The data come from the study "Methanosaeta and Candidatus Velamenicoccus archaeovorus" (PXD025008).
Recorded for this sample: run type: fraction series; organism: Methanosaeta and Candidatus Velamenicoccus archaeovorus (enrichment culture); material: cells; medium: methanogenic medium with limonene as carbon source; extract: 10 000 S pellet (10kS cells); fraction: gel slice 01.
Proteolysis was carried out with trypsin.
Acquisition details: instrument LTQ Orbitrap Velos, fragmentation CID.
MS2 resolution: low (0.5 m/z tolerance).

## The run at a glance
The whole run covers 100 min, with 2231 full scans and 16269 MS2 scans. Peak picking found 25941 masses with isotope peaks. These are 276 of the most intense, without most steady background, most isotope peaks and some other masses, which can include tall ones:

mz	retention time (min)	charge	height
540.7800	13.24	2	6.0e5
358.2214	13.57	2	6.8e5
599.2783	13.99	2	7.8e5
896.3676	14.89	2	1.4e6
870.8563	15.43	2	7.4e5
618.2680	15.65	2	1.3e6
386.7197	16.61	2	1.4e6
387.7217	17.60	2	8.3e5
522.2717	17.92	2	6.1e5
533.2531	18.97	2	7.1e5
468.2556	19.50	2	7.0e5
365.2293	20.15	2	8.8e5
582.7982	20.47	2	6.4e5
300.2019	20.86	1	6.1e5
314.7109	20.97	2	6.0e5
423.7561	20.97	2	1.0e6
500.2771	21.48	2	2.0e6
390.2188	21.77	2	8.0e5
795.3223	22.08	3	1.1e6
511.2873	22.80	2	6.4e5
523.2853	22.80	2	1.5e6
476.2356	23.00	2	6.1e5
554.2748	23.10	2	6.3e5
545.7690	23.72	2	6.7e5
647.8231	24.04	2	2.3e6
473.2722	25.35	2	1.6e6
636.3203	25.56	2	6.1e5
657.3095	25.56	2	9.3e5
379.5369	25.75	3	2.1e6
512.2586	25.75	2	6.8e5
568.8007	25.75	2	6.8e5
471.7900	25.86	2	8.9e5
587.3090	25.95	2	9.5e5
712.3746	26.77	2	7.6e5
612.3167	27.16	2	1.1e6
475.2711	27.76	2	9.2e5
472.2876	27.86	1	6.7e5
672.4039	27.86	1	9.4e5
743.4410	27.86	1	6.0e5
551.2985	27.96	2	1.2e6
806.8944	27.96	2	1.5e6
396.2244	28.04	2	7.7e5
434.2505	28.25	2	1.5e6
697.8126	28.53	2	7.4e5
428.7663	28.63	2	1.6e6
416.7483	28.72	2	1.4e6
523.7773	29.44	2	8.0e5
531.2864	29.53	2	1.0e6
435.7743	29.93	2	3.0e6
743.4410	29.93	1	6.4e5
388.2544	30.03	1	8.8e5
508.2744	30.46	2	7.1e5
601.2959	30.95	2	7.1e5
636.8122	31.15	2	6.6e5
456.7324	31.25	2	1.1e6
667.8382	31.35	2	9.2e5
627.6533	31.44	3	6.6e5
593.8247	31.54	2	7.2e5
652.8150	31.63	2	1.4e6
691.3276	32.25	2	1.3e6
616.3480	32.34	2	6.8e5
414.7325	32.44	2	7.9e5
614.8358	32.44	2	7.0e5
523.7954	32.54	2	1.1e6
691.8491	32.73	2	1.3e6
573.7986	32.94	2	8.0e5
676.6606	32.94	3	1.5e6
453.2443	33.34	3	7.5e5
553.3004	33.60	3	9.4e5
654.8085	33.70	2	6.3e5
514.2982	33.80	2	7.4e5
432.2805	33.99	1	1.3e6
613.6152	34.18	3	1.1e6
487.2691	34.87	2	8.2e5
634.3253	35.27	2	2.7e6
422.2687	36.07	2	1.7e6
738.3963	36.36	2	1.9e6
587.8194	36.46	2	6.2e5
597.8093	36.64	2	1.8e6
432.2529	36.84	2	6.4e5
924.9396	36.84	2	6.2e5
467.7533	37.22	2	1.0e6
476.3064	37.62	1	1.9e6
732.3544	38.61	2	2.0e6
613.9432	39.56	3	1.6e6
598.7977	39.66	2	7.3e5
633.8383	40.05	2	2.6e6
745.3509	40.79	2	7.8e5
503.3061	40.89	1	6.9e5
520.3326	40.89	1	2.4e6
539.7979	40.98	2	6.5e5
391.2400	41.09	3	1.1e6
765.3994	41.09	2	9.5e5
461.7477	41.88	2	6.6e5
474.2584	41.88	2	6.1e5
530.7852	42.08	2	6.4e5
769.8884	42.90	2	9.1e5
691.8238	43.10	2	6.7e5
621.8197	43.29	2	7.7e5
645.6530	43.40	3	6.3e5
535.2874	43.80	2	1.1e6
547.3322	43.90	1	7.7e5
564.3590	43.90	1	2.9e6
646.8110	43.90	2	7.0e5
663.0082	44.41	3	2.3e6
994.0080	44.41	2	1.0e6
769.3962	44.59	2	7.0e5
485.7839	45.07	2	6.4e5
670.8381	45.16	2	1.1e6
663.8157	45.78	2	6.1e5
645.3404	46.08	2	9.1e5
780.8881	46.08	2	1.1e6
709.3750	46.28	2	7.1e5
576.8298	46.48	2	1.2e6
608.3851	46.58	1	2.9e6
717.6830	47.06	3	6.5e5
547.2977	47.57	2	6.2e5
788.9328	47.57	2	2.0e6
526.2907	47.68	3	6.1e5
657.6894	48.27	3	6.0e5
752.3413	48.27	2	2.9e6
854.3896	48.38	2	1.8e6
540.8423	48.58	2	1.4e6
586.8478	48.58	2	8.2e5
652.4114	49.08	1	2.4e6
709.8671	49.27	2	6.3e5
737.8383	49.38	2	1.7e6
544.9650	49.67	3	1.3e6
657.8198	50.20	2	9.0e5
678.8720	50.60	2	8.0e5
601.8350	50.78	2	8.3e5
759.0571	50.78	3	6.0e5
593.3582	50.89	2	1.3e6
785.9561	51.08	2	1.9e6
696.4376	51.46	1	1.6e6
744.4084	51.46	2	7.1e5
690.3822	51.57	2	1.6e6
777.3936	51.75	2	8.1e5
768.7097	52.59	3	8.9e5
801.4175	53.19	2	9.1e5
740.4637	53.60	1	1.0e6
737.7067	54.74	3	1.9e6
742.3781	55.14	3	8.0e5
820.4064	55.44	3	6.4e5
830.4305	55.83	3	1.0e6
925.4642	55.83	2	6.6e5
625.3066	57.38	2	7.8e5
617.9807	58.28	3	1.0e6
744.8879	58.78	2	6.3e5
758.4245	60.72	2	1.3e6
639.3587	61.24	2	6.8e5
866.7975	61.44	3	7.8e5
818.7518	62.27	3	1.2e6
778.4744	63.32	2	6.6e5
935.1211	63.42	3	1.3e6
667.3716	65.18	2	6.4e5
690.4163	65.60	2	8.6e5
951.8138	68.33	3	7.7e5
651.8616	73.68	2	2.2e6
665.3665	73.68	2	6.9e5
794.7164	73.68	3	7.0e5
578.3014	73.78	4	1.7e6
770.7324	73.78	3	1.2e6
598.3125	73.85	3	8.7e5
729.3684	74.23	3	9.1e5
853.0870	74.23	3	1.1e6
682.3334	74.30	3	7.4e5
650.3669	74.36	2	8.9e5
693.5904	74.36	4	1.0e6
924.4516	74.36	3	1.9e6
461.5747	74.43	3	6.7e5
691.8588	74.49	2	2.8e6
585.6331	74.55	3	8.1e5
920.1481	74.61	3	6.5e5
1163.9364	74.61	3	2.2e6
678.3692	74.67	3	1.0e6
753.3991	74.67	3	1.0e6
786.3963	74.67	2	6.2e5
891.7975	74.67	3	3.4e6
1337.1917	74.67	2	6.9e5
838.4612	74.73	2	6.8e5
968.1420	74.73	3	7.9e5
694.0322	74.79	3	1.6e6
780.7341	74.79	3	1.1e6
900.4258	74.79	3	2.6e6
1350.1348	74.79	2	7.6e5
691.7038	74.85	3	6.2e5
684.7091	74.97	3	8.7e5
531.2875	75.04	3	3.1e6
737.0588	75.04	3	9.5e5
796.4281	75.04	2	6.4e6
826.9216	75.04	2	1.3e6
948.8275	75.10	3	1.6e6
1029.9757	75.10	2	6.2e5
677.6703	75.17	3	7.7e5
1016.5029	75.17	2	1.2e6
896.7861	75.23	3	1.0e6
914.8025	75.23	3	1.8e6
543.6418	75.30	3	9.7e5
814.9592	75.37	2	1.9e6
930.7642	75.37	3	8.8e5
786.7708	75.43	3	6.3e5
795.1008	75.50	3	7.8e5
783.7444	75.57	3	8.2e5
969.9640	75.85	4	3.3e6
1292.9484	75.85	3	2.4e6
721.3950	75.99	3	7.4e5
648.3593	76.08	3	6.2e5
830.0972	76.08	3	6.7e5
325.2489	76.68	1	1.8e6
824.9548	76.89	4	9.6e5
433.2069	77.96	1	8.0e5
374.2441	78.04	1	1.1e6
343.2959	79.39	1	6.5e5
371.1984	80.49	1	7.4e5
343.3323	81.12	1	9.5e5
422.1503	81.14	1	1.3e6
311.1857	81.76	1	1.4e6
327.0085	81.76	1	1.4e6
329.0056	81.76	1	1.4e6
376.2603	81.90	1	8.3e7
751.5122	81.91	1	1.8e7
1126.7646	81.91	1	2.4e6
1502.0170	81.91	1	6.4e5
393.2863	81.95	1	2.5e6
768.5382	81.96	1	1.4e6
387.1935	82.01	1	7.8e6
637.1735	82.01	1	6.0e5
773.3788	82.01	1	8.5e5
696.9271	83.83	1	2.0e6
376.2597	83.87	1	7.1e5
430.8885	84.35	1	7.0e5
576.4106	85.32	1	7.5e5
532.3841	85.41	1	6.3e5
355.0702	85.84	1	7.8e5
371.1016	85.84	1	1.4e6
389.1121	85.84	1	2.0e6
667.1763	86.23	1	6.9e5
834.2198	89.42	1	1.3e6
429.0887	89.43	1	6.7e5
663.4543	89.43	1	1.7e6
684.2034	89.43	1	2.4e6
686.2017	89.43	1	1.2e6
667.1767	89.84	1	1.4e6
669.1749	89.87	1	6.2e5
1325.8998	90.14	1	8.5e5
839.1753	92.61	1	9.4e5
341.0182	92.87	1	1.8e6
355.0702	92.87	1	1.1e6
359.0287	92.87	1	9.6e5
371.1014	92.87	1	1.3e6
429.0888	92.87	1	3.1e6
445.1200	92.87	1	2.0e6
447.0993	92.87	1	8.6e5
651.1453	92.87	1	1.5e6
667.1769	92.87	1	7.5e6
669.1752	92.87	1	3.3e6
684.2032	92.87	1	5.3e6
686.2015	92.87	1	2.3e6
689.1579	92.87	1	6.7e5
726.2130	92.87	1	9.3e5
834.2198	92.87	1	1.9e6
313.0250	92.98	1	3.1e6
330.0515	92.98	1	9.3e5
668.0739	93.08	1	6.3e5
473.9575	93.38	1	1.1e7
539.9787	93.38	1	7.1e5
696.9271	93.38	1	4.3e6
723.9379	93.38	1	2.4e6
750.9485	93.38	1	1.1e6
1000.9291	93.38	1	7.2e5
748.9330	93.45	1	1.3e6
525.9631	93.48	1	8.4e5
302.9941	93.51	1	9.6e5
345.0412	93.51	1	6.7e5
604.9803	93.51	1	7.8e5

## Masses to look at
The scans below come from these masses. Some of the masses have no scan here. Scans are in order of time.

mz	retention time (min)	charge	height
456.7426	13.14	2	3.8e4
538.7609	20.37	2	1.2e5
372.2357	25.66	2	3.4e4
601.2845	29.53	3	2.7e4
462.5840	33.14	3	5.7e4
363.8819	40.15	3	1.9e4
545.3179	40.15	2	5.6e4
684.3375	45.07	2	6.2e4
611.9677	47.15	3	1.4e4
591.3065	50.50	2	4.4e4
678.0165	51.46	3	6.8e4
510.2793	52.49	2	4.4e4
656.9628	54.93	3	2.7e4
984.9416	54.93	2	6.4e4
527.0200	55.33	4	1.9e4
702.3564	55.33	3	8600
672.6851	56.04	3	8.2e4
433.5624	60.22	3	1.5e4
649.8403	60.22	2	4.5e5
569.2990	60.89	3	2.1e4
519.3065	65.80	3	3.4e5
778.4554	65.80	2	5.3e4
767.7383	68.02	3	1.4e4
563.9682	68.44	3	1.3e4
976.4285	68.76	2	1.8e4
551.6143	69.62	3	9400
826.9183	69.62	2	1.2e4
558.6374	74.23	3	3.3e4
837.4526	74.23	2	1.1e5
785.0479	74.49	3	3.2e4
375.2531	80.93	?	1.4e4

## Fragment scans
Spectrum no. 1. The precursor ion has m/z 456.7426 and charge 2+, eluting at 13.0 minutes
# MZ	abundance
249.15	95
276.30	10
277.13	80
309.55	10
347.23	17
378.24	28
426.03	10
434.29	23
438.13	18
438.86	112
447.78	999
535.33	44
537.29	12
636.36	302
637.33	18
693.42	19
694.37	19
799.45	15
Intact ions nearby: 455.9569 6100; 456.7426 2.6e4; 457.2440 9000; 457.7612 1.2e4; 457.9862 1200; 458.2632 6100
Peak identities: a2 = 249.15, b2 = 277.13, y3 = 347.23, b3 = 378.24, y4 = 434.29, prec-H2O++ = 447.78, y5 = 535.33, y6 = 636.36
Match: IYTTSATR
How sure: 0.99

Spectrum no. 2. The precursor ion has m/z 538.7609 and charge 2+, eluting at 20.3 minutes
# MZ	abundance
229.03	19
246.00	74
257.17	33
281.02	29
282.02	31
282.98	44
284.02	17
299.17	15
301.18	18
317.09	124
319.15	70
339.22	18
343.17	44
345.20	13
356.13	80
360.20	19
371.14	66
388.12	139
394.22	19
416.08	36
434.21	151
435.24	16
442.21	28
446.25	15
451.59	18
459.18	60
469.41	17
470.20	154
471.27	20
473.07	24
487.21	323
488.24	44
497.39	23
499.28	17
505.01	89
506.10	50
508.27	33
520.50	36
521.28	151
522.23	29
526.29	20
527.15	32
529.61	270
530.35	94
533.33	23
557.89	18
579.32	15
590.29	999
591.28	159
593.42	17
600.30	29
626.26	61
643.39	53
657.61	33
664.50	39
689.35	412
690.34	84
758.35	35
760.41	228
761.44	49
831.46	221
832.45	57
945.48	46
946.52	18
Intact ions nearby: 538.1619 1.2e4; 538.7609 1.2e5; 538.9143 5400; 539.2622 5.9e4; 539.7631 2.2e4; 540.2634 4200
Peak identities: b2 = 246.00, b3 = 317.09, y3 = 319.15, b4-NH3 = 371.14, b4 = 388.12, y4 = 434.21, y4 isotope = 435.24, b5-NH3 = 470.20, b5-NH3 isotope = 471.27, b5 = 487.21, b5 isotope = 488.24, b6-H2O = 526.29, b6-NH3 = 527.15, prec-H2O++ = 529.61, y5 = 533.33, y6 = 590.29, y6 isotope = 591.28, b7-NH3 = 626.26, b7 = 643.39, y7 = 689.35, y7 isotope = 690.34, b8 = 758.35, y8 = 760.41, y8 isotope = 761.44, y9 = 831.46, y9 isotope = 832.45, y10 = 945.48, y10 isotope = 946.52
Match: MNAAVGVDGSR
How sure: 0.99

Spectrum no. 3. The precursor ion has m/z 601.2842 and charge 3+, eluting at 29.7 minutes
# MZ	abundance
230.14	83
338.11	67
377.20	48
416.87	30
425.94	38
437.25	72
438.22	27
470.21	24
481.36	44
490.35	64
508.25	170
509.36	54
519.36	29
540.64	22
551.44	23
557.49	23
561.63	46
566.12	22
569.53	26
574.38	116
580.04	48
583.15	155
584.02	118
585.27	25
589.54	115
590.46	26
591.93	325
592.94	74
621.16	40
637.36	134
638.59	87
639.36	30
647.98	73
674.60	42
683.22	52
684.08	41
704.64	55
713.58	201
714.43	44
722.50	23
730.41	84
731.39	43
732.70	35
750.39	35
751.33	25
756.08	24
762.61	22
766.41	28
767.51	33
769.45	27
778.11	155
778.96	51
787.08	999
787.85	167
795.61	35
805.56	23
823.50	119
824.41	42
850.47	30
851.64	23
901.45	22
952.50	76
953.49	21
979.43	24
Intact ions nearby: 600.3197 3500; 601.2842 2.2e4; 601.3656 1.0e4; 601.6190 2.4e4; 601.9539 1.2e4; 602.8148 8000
Peak identities: b2 = 230.14, y2 = 338.11, b3 = 377.20, y3 = 437.25, y3 isotope = 438.22, y4 = 508.25, y4 isotope = 509.36, b10-H2O++ = 574.38, b10++ = 583.15, y5 = 637.36, y12++ = 713.58, b6 = 722.50, y6 = 766.41, y13++ = 787.08, y7 = 823.50, y7 isotope = 824.41, b7 = 850.47, y8 = 952.50, y8 isotope = 953.49, b8 = 979.43
Match: TKFPM[+15.9949]TQEGEEAVYR
How sure: 0.99

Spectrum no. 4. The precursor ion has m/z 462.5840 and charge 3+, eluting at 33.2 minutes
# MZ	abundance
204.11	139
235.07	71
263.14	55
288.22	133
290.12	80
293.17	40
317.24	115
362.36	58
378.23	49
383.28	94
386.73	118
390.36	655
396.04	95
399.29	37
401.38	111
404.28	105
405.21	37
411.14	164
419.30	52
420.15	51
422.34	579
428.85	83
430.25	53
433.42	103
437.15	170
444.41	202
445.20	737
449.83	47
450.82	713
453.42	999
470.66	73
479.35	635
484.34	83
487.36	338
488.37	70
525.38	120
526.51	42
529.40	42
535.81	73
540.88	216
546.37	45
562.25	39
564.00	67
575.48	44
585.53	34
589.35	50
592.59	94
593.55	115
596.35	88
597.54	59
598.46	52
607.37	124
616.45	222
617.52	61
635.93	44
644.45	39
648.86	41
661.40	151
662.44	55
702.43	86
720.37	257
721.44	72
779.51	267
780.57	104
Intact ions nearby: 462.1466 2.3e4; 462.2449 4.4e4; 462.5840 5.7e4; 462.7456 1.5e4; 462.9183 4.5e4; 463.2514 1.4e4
Peak identities: y2 = 288.22, y3-H2O = 383.28, y6++ = 386.73, y10+++ = 396.04, y3 = 401.38, b4-H2O = 411.14, y7++ = 422.34, y8++ = 479.35, b9-H2O++ = 484.34, y4 = 529.40, y9++ = 535.81, b10-H2O++ = 540.88, y10++ = 593.55, y5 = 644.45
Match: EADLNAKDQLLR
How sure: 0.99

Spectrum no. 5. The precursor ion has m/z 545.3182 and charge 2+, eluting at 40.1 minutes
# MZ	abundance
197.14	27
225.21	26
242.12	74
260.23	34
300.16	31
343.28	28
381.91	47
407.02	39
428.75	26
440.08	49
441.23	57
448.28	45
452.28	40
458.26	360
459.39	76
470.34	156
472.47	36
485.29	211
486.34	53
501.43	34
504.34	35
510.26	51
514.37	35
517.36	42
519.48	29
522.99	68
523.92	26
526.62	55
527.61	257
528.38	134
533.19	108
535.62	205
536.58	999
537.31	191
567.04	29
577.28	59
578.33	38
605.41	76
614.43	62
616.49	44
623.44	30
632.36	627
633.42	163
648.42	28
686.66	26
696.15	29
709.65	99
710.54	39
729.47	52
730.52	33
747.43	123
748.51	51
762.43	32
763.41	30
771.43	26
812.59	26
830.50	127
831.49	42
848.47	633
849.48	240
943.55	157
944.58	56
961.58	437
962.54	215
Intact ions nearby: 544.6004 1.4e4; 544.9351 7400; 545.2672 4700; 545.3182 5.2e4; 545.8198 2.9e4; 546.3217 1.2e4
Peak identities: b2-NH3 = 225.21, y2 = 260.23, b3 = 343.28, b4-NH3 = 441.23, b4 = 458.26, b4 isotope = 459.39, y4 = 485.29, y4 isotope = 486.34, prec-H2O++ = 536.58, b5 = 605.41, y5-H2O = 614.43, y5 = 632.36, y5 isotope = 633.42, y6-H2O = 729.47, y6 = 747.43, y6 isotope = 748.51, b7 = 830.50, y7 = 848.47, y7 isotope = 849.48, b8 = 943.55, y8 = 961.58, y8 isotope = 962.54
Match: KLTDFPQLK
How sure: 0.99

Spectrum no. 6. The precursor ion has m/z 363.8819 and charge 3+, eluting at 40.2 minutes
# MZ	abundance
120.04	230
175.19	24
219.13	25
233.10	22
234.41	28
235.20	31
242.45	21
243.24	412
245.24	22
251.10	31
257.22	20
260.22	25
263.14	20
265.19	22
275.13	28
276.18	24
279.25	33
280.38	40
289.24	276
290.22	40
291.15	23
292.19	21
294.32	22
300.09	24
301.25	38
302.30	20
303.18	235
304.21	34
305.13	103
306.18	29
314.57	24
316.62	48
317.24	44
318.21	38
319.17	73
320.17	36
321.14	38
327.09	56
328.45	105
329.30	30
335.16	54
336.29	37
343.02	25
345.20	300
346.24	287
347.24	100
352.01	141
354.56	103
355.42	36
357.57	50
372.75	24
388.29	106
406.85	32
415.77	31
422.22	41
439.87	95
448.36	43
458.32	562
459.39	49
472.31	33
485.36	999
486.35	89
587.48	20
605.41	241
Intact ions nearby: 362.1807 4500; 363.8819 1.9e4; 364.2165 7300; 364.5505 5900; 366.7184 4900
The same neutral mass as scan 5, in a different charge state and at about the same time. Shared peaks include that scan's b4, b5, y2 and y4.
Peak identities: Imm-F = 120.04, y4++ = 243.24, y2 = 260.22, b5++ = 303.18, b6++ = 352.01, y3 = 388.29, b4 = 458.32, b4 isotope = 459.39, y4 = 485.36, y4 isotope = 486.35, b5 = 605.41
Match: KLTDFPQLK
How sure: 0.99

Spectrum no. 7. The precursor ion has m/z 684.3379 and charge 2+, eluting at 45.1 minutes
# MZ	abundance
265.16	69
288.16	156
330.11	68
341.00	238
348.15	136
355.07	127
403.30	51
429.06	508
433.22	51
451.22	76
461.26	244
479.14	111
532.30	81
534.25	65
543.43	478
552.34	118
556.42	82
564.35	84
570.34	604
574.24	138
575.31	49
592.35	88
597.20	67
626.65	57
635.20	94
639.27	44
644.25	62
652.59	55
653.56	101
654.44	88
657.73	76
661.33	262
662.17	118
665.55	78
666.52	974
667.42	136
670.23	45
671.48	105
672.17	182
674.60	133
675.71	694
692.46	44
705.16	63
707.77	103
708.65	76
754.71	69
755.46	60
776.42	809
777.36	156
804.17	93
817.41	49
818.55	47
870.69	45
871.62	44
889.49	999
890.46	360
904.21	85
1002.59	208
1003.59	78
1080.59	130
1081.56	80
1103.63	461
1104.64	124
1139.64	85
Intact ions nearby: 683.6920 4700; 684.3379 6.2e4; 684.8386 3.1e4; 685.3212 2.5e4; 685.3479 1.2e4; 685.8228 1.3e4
Peak identities: b2 = 265.16, y2 = 288.16, b3-H2O = 348.15, y3 = 403.30, a4 = 451.22, b4-H2O = 461.26, y4 = 532.30, y9-H2O++ = 543.43, y9++ = 552.34, a5 = 564.35, b5 = 592.35, y5-NH3 = 644.25, y5 = 661.33, y5 isotope = 662.17, prec-H2O++ = 675.71, y6 = 776.42, y6 isotope = 777.36, y7 = 889.49, y7 isotope = 890.46, y8 = 1002.59, y8 isotope = 1003.59, b9 = 1080.59, b9 isotope = 1081.56, y9 = 1103.63, y9 isotope = 1104.64
Match: YTTIIDEEDIR
How sure: 0.99

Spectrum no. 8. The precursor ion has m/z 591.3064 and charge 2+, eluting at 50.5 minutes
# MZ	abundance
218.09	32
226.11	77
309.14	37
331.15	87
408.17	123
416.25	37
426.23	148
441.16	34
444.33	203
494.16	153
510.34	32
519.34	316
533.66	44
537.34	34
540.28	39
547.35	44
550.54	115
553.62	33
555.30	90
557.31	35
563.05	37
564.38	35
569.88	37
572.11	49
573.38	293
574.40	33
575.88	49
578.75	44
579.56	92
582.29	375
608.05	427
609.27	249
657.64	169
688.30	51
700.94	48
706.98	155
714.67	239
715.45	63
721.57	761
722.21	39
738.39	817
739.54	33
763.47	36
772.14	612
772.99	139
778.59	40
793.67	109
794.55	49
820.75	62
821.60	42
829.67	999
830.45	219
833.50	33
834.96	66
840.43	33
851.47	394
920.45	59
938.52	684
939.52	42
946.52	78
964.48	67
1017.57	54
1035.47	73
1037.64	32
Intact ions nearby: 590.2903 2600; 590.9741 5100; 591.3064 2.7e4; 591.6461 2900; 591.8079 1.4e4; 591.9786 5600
Peak identities: y2 = 218.09, b3-H2O = 226.11, b4 or y3 = 331.15, a5 = 416.25, b5-H2O or y7++ = 426.23, b5 = 444.33, y4 = 494.16, y9++ = 519.34, b6-H2O = 555.30, b6 = 573.38, b6 isotope = 574.40, prec-H2O++ = 582.29, b7 = 688.30, y6 = 738.39, y6 isotope = 739.54, y7 = 851.47, y8-H2O = 920.45, y8 = 938.52, y8 isotope = 939.52, b9-H2O = 946.52, b9 = 964.48, b10-H2O = 1017.57, b10 = 1035.47, y9 = 1037.64
Match: GSVSLEDYLAK
How sure: 0.99

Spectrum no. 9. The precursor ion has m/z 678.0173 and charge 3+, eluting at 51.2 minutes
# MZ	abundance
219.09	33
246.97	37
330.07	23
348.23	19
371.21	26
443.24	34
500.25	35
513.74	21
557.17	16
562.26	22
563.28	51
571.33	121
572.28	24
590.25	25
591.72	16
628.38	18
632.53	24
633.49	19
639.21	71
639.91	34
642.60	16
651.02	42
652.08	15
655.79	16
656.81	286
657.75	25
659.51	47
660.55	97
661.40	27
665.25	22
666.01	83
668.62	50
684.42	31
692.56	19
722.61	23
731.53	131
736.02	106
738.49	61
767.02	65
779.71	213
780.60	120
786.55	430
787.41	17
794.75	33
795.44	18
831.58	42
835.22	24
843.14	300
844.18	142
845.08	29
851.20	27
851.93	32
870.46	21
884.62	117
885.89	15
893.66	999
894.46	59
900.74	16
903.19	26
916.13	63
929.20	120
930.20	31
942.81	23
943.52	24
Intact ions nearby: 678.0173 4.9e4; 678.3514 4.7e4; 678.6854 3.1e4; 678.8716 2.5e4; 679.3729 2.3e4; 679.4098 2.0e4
Peak identities: a2 = 219.09, b2 = 246.97, y3 = 371.21, b4-H2O = 443.24, y4 = 500.25, y9++ = 513.74, b5 = 562.26, y10++ = 563.28, y5 = 571.33, y5 isotope = 572.28, b12-H2O++ = 666.01, y6 = 684.42, b13++ = 731.53, y13++ = 736.02, b14++ = 767.02, y14++ = 786.55, b15++ = 831.58, y15++ = 843.14, y8 = 870.46, y16-H2O++ = 884.62, y16++ = 893.66, b17++ = 929.20
Match: M[+15.9949]VTITSEEVRDAIAEPVR
How sure: 0.99

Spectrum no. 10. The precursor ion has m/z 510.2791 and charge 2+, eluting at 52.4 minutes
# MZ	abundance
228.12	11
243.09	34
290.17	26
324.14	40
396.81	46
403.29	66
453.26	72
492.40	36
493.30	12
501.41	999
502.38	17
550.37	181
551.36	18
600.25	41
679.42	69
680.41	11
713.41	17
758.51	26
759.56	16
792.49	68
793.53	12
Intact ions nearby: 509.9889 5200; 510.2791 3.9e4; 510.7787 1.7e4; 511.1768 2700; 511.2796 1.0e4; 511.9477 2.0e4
Peak identities: y2 = 290.17, b3-NH3 = 324.14, y6++ = 396.81, y3 = 403.29, b4-NH3 = 453.26, prec-H2O++ = 501.41, y4 = 550.37, y4 isotope = 551.36, b5-NH3 = 600.25, y5 = 679.42, y5 isotope = 680.41, b6-NH3 = 713.41, y6 = 792.49, y6 isotope = 793.53
Match: QVLEFLDR
How sure: 0.99

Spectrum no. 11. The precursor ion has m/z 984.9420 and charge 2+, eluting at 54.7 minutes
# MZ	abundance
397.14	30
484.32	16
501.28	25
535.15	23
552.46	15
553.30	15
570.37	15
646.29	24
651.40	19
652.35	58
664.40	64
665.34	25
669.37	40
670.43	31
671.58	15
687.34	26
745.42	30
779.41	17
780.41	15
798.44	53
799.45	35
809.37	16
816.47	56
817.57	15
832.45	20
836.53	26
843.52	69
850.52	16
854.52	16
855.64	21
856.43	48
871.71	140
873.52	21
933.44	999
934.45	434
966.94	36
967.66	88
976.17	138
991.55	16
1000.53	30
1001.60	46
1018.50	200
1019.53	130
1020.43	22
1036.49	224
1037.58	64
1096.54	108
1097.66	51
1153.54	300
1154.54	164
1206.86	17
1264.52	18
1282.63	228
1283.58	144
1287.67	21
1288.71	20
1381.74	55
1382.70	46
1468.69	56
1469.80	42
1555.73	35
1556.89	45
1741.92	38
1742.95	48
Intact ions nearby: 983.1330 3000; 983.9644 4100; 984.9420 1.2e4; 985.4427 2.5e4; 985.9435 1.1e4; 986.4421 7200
Peak identities: b3-NH3 = 397.14, y4-H2O = 646.29, y4 = 664.40, y4 isotope = 665.34, b6-H2O = 669.37, b6 = 687.34, y5 = 779.41, b7-H2O = 798.44, b7 = 816.47, b7 isotope = 817.57, y6 = 836.53, b8-NH3 = 856.43, y14++ = 871.71, b8 = 873.52, y7 = 933.44, y7 isotope = 934.45, prec-H2O++ = 976.17, b9-H2O = 1018.50, b9 = 1036.49, b9 isotope = 1037.58, y8 = 1096.54, y8 isotope = 1097.66, y9 = 1153.54, y9 isotope = 1154.54, y10 = 1282.63, y10 isotope = 1283.58, b12-H2O = 1287.67, y11 = 1381.74, y11 isotope = 1382.70, y13 = 1555.73, y14 = 1741.92, y14 isotope = 1742.95
Match: QVWSSVEGYPGDYYYR
How sure: 0.99

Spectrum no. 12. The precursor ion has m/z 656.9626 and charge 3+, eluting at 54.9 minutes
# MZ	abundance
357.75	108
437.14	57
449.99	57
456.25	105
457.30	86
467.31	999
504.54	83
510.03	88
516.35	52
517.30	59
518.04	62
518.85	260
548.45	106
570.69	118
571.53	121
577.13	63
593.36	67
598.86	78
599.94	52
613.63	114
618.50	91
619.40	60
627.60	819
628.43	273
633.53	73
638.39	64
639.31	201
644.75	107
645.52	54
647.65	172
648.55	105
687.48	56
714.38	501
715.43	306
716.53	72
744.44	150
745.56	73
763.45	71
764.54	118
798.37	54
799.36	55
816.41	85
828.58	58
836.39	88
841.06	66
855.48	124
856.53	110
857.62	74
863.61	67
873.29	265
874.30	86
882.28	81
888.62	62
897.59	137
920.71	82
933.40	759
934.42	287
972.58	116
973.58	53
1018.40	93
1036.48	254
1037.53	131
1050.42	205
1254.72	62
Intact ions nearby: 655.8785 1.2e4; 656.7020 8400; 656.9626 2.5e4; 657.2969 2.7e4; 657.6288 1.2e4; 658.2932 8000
The same neutral mass as scan 11, in a different charge state and at about the same time. Shared peaks include that scan's b6, b8, b9, y6 and y7.
Peak identities: b8++ = 437.14, y7++ = 467.31, b9++ = 518.85, y9++ = 577.13, b6 = 687.48, b7-H2O = 798.37, b7-NH3 = 799.36, b7 or b14++ = 816.41, y6 = 836.39, b8-H2O = 855.48, b8 = 873.29, b8 isotope = 874.30, y15++ = 920.71, y7 = 933.40, y7 isotope = 934.42, b9-H2O = 1018.40, b9 = 1036.48, b9 isotope = 1037.53
Match: QVWSSVEGYPGDYYYR
How sure: 0.90

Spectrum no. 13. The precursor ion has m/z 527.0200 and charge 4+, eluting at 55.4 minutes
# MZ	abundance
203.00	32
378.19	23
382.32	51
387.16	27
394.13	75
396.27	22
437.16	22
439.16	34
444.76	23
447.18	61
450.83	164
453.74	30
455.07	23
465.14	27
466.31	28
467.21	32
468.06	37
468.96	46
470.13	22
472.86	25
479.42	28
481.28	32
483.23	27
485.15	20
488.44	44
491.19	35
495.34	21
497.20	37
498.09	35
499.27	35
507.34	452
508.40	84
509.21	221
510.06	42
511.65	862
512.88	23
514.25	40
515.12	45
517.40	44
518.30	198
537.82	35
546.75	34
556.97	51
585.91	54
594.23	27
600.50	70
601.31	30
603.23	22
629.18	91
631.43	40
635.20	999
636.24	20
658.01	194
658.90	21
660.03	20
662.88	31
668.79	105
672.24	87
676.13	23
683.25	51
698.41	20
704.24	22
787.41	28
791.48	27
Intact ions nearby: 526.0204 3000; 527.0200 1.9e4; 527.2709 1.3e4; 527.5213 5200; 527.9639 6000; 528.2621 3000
Peak identities: y8++ = 450.83, y9++ = 507.34, y17-H2O+++ = 629.18, b5 or y17+++ = 635.20, y12++ = 658.01, y18+++ = 668.79, y7 = 787.41
Match: TTFREGVDSVLISVDSHSR
How sure: 0.99

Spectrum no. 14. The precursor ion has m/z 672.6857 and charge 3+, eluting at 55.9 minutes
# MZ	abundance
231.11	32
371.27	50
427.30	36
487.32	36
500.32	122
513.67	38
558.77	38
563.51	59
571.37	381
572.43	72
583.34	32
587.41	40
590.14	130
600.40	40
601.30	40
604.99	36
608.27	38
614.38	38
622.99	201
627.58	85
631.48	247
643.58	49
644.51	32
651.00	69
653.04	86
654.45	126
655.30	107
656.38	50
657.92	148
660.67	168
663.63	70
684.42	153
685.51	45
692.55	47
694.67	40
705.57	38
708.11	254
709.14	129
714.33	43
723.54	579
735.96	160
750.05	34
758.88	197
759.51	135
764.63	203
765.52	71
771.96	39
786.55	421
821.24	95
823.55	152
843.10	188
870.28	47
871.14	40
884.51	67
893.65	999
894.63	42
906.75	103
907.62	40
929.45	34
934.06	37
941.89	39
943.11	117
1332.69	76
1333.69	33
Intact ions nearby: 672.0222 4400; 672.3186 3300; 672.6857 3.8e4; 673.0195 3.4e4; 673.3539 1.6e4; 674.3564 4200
Relative to scan 9, the neutral mass is about 15.99 Da lighter. Recurring here: that scan's y4, y5, y6, y10++, y13++, y14++, y15++ and y16++. Moved by the same mass, divided by the ion's charge: scan 9's b2 to 231.11, b13++ to 723.54, b14++ to 758.88, b15++ to 823.55.
Peak identities: b2 = 231.11, y3 = 371.27, b4-H2O = 427.30, y4 = 500.32, y10++ = 563.51, y5 = 571.37, y5 isotope = 572.43, b11++ = 631.48, b12-H2O++ = 657.92, y6 = 684.42, y6 isotope = 685.51, y12++ = 692.55, b13++ = 723.54, y13++ = 735.96, b14++ = 758.88, y14++ = 786.55, b15++ = 823.55, y15++ = 843.10, y16++ = 893.65, y17++ = 943.11, b12 = 1332.69, b12 isotope = 1333.69
Match: MVTITSEEVRDAIAEPVR
How sure: 0.99

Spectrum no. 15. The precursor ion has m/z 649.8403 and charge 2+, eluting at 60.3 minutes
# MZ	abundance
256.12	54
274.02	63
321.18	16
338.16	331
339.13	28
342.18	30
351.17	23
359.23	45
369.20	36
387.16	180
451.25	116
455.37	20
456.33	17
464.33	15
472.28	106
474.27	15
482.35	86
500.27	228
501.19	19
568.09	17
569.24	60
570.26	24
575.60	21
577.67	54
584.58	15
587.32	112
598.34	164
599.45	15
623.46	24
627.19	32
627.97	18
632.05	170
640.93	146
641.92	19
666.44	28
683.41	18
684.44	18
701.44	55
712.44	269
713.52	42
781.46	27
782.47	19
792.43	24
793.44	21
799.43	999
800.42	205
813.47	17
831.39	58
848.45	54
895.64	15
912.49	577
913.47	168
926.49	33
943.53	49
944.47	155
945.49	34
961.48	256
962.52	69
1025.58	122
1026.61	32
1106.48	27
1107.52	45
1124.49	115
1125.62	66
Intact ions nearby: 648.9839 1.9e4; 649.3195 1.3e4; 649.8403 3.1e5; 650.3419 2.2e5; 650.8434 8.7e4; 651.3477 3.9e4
Peak identities: b3-H2O = 256.12, b3 = 274.02, y2 = 338.16, a4 = 359.23, b4-H2O = 369.20, b4 = 387.16, y3 = 451.25, a5 = 472.28, b5-H2O = 482.35, b5 = 500.27, b5 isotope = 501.19, b6-H2O = 569.24, b6-H2O isotope = 570.26, b6 = 587.32, y4 = 598.34, y4 isotope = 599.45, prec-H2O++ = 640.93, b7 = 701.44, y5 = 712.44, y5 isotope = 713.52, y6-H2O = 781.46, y6 = 799.43, y6 isotope = 800.42, b8-NH3 = 831.39, b8 = 848.45, y7 = 912.49, y7 isotope = 913.47, b9-H2O = 943.53, b9-NH3 = 944.47, b9-NH3 isotope = 945.49, b9 = 961.48, b9 isotope = 962.52, y8 = 1025.58, y8 isotope = 1026.61, b10-H2O = 1106.48, b10-NH3 = 1107.52, b10 = 1124.49, b10 isotope = 1125.62
Match: GSEIISNFLYR
How sure: 0.99

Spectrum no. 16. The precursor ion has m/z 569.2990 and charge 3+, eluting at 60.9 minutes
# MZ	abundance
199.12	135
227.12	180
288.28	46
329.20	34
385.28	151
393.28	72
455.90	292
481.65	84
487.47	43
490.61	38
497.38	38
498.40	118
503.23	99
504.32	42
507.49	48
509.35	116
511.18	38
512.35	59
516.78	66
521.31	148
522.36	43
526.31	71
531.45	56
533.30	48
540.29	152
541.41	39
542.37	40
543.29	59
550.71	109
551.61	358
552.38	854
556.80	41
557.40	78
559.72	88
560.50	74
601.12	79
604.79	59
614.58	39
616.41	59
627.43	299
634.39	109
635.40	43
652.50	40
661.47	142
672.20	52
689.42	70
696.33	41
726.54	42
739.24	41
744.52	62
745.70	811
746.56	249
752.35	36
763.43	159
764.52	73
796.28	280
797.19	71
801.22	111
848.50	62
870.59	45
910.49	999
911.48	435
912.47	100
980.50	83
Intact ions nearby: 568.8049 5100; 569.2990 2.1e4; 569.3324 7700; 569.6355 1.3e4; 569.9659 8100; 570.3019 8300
Peak identities: y3 = 385.28, y4 = 498.40, y9++ = 509.35, b10++ = 540.29, b11++ = 604.79, y5 = 627.43, b12++ or a6 = 661.47, b6 = 689.42, y6 = 726.54, y8 = 870.59, b9 = 980.50
Match: LDSM[+15.9949]ILM[+15.9949]SGVELPIR
How sure: 0.90

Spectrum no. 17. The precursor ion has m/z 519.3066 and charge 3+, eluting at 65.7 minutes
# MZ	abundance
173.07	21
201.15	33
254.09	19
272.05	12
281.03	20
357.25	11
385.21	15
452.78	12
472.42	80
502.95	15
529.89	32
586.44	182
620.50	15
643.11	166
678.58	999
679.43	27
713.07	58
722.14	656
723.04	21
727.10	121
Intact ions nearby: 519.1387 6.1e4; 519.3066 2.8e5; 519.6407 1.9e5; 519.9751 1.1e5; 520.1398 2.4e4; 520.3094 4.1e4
Peak identities: a2 = 173.07, b2 = 201.15, b4 = 385.21, y8++ = 472.42, y9++ = 529.89, y10++ = 586.44, y11++ = 643.11, y12++ = 678.58, y13-H2O++ = 713.07, y13++ = 722.14
Match: ISALLDIGLRDLEK
How sure: 0.90

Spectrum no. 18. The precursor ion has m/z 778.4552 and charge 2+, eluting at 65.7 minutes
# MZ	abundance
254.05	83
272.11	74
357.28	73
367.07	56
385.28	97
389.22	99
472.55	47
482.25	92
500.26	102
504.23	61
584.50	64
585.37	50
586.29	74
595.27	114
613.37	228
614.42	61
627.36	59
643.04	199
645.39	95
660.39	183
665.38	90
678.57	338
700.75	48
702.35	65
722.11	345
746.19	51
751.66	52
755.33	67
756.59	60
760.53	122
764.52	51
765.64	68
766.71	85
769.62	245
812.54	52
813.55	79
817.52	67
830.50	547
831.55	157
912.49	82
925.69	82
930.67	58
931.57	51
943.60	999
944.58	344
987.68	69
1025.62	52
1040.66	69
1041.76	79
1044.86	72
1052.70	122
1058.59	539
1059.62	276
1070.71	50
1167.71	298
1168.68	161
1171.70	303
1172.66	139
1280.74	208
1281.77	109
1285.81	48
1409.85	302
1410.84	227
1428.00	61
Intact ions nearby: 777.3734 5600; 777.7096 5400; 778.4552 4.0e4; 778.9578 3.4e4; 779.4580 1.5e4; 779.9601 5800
The same neutral mass as scan 17, in a different charge state and at about the same time. Shared peaks include scan 17's b4, y10++, y11++, y12++ and y13++.
Peak identities: b3-H2O = 254.05, b3 = 272.11, a4 = 357.28, b4 = 385.28, y3 = 389.22, y4 = 504.23, y10++ = 586.29, b6-H2O = 595.27, b6 = 613.37, b6 isotope = 614.42, y11++ = 643.04, y5 = 660.39, y12++ = 678.57, y13++ = 722.11, y6-NH3 = 756.59, prec-H2O++ = 769.62, y7-H2O = 812.54, y7-NH3 = 813.55, y7 = 830.50, y7 isotope = 831.55, y8 = 943.60, y8 isotope = 944.58, y9-H2O = 1040.66, b10 = 1052.70, y9 = 1058.59, y9 isotope = 1059.62, b11 = 1167.71, b11 isotope = 1168.68, y10 = 1171.70, y10 isotope = 1172.66, b12 = 1280.74, b12 isotope = 1281.77, b13 = 1409.85, b13 isotope = 1410.84
Match: ISALLDIGLRDLEK
How sure: 0.99

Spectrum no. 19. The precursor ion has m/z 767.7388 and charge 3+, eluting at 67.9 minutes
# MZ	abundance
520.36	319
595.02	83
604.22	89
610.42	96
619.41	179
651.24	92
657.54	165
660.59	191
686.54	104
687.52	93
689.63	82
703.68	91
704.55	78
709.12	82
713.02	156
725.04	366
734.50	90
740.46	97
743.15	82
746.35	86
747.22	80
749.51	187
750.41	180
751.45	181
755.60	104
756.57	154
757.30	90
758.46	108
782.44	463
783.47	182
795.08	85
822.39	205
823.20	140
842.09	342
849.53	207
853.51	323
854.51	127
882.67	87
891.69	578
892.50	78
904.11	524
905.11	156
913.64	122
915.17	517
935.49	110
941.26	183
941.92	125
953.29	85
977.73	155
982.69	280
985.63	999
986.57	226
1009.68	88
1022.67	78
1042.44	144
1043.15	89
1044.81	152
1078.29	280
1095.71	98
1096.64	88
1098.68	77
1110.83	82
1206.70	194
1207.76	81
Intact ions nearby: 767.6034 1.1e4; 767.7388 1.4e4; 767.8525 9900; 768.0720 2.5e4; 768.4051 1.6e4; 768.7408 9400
Peak identities: y4 = 520.36, y5 = 619.41, b12++ = 660.59, b13++ = 725.04, b7-NH3 = 746.35, y6 = 782.44, y6 isotope = 783.47, b15++ = 842.09, y7 = 853.51, y7 isotope = 854.51, b16-H2O++ = 882.67, b16++ = 891.69, y16++ = 913.64, y17++ = 977.73, y8 = 982.69, b19++ = 1078.29, y9 = 1095.71, b11 = 1206.70, b11 isotope = 1207.76
Match: AYIQETGDKSILEAYVPYLK
How sure: 0.90

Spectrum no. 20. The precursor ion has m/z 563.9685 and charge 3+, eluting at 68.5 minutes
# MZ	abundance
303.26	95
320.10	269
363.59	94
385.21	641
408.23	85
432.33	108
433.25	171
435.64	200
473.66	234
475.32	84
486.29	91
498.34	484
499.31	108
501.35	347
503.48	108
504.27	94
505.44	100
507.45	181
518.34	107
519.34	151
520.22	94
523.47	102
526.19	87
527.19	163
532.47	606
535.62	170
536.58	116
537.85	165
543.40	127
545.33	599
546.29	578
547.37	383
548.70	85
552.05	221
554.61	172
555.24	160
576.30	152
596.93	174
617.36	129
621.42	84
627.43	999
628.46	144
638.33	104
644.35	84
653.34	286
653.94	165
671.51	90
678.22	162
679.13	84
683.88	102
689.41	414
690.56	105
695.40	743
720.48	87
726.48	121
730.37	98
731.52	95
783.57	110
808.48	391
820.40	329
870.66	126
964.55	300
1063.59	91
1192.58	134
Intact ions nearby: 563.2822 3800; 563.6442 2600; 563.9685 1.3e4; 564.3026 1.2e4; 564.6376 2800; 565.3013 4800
Relative to scan 16, the neutral mass is about 15.99 Da lighter. Recurring here: that scan's b6, y3, y4, y5, y6 and y8. Moved by the same mass, divided by the ion's charge: that scan's b9 to 964.55, b10++ to 532.47, b11++ to 596.93, y9++ to 501.35.
Peak identities: y3 = 385.21, y4 = 498.34, y4 isotope = 499.31, y9++ = 501.35, b10-H2O++ = 523.47, b10++ = 532.47, b5 = 576.30, b11++ = 596.93, y5 = 627.43, y5 isotope = 628.46, b12-H2O++ = 644.35, b12++ = 653.34, b6 = 689.41, b6 isotope = 690.56, y6 = 726.48, y7 = 783.57, b7 = 820.40, y8 = 870.66, b9 = 964.55, b10 = 1063.59, b11 = 1192.58
Match: LDSM[+15.9949]ILMSGVELPIR
How sure: 0.99

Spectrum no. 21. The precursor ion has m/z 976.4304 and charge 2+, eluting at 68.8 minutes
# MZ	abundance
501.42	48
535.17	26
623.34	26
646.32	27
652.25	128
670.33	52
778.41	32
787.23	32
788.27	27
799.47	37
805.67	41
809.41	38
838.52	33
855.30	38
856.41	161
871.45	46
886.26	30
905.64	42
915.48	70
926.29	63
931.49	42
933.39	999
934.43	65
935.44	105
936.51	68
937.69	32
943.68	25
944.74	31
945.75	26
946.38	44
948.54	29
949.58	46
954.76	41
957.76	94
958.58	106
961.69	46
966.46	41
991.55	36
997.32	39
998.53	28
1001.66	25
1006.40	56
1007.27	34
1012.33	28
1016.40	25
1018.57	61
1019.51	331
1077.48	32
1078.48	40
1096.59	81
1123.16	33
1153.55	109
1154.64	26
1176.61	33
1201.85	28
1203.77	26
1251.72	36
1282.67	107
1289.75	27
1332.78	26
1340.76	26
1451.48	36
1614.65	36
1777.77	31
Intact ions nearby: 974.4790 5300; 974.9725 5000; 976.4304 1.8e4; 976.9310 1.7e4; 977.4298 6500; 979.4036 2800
Against scan 12, this peptide measures about 17.02 Da lighter. Recurring here: scan 12's y7. Moved by the same mass: that scan's b6 to 670.33, b8 to 856.41, b9 to 1019.51.
Peak identities: y3 = 501.42, y4-H2O = 646.32, b6-H2O = 652.25, b6 = 670.33, y13++ = 778.41, b7 = 799.47, b8-H2O = 838.52, b8 = 856.41, y14++ = 871.45, y7-H2O = 915.48, y7 = 933.39, y7 isotope = 934.43, a9 = 991.55, b9 = 1019.51, y8-H2O = 1078.48, y8 = 1096.59, y9 = 1153.55, y9 isotope = 1154.64, y10 = 1282.67, b14 = 1614.65, b15 = 1777.77
Match: [-17.0265]-QVWSSVEGYPGDYYYR
How sure: 0.99

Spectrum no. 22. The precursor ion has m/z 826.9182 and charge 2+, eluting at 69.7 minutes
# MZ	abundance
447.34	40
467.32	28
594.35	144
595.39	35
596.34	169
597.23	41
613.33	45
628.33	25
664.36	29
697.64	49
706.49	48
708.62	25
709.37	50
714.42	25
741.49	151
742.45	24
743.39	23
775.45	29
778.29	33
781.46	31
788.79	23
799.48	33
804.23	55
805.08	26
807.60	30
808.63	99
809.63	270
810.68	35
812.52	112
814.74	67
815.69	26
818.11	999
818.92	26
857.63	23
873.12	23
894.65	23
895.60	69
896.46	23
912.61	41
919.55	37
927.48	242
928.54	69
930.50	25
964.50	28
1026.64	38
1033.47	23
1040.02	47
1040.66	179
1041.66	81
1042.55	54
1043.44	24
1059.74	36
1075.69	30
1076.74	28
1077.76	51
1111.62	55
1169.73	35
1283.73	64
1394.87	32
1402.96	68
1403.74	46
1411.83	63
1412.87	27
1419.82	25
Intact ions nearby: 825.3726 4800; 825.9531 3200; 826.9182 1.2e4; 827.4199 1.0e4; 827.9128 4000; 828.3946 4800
Peak identities: y4 = 447.34, b4-NH3 = 467.32, y5 = 594.35, b5-NH3 = 596.34, b5-NH3 isotope = 597.23, b5 = 613.33, b6-NH3 = 709.37, y6 = 741.49, y6 isotope = 742.45, y7 = 812.52, prec-H2O++ = 818.11, b8 = 912.61, y8 = 927.48, y8 isotope = 928.54, y9 = 1040.66, y9 isotope = 1041.66, y10 = 1169.73, y11 = 1283.73, y12 = 1411.83, y12 isotope = 1412.87, b12 = 1419.82
Match: QIQNEIDAFFNVSK
How sure: 0.99

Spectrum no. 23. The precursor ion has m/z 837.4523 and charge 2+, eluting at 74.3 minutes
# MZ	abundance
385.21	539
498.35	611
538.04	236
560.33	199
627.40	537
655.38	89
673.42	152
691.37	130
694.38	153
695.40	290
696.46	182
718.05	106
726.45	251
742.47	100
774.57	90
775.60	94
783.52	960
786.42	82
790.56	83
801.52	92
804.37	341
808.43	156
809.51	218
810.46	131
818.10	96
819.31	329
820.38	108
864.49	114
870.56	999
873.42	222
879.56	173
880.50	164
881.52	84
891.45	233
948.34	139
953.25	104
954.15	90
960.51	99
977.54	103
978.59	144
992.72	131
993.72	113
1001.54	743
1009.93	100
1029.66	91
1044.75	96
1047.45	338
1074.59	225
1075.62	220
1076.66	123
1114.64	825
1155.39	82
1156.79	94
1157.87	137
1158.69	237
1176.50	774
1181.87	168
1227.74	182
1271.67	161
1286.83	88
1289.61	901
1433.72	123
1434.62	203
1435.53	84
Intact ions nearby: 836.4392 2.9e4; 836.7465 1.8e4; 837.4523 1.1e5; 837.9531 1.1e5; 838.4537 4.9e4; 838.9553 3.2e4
Against scan 20, the neutral mass is about 15.99 Da lighter. The peaks in common include that scan's y3, y4, y5, y6, y7 and y8. Shifted by that mass: that scan's b5 to 560.33, b6 to 673.42, b7 to 804.37, b9 to 948.34, b10 to 1047.45.
Peak identities: y3 = 385.21, y4 = 498.35, b5 = 560.33, y5 = 627.40, b6-H2O = 655.38, b6 = 673.42, y6 = 726.45, y7 = 783.52, b7-H2O = 786.42, b7 = 804.37, y8 = 870.56, b8-H2O = 873.42, b8 = 891.45, b9 = 948.34, y9 = 1001.54, b10 = 1047.45, y10 = 1114.64, b11 = 1176.50, y11 = 1227.74, b12-H2O = 1271.67, b12 = 1289.61
Match: LDSMILMSGVELPIR
How sure: 0.99

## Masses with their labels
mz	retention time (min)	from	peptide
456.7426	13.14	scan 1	IYTTSATR
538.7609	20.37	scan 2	MNAAVGVDGSR
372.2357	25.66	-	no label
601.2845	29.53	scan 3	TKFPM[+15.9949]TQEGEEAVYR
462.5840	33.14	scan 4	EADLNAKDQLLR
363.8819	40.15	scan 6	KLTDFPQLK
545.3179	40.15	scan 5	KLTDFPQLK
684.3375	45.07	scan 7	YTTIIDEEDIR
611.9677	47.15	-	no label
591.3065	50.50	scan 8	GSVSLEDYLAK
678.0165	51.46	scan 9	M[+15.9949]VTITSEEVRDAIAEPVR
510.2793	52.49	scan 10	QVLEFLDR
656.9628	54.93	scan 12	QVWSSVEGYPGDYYYR
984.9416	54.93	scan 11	QVWSSVEGYPGDYYYR
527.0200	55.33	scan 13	TTFREGVDSVLISVDSHSR
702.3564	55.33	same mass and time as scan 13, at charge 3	TTFREGVDSVLISVDSHSR
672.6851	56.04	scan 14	MVTITSEEVRDAIAEPVR
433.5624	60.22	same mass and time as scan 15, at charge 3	GSEIISNFLYR
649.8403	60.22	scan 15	GSEIISNFLYR
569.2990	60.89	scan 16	LDSM[+15.9949]ILM[+15.9949]SGVELPIR
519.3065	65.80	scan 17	ISALLDIGLRDLEK
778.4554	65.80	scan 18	ISALLDIGLRDLEK
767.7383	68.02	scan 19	AYIQETGDKSILEAYVPYLK
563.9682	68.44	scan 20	LDSM[+15.9949]ILMSGVELPIR
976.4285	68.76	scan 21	[-17.0265]-QVWSSVEGYPGDYYYR
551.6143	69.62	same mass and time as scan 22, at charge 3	QIQNEIDAFFNVSK
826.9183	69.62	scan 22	QIQNEIDAFFNVSK
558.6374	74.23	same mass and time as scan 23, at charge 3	LDSMILMSGVELPIR
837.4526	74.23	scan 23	LDSMILMSGVELPIR
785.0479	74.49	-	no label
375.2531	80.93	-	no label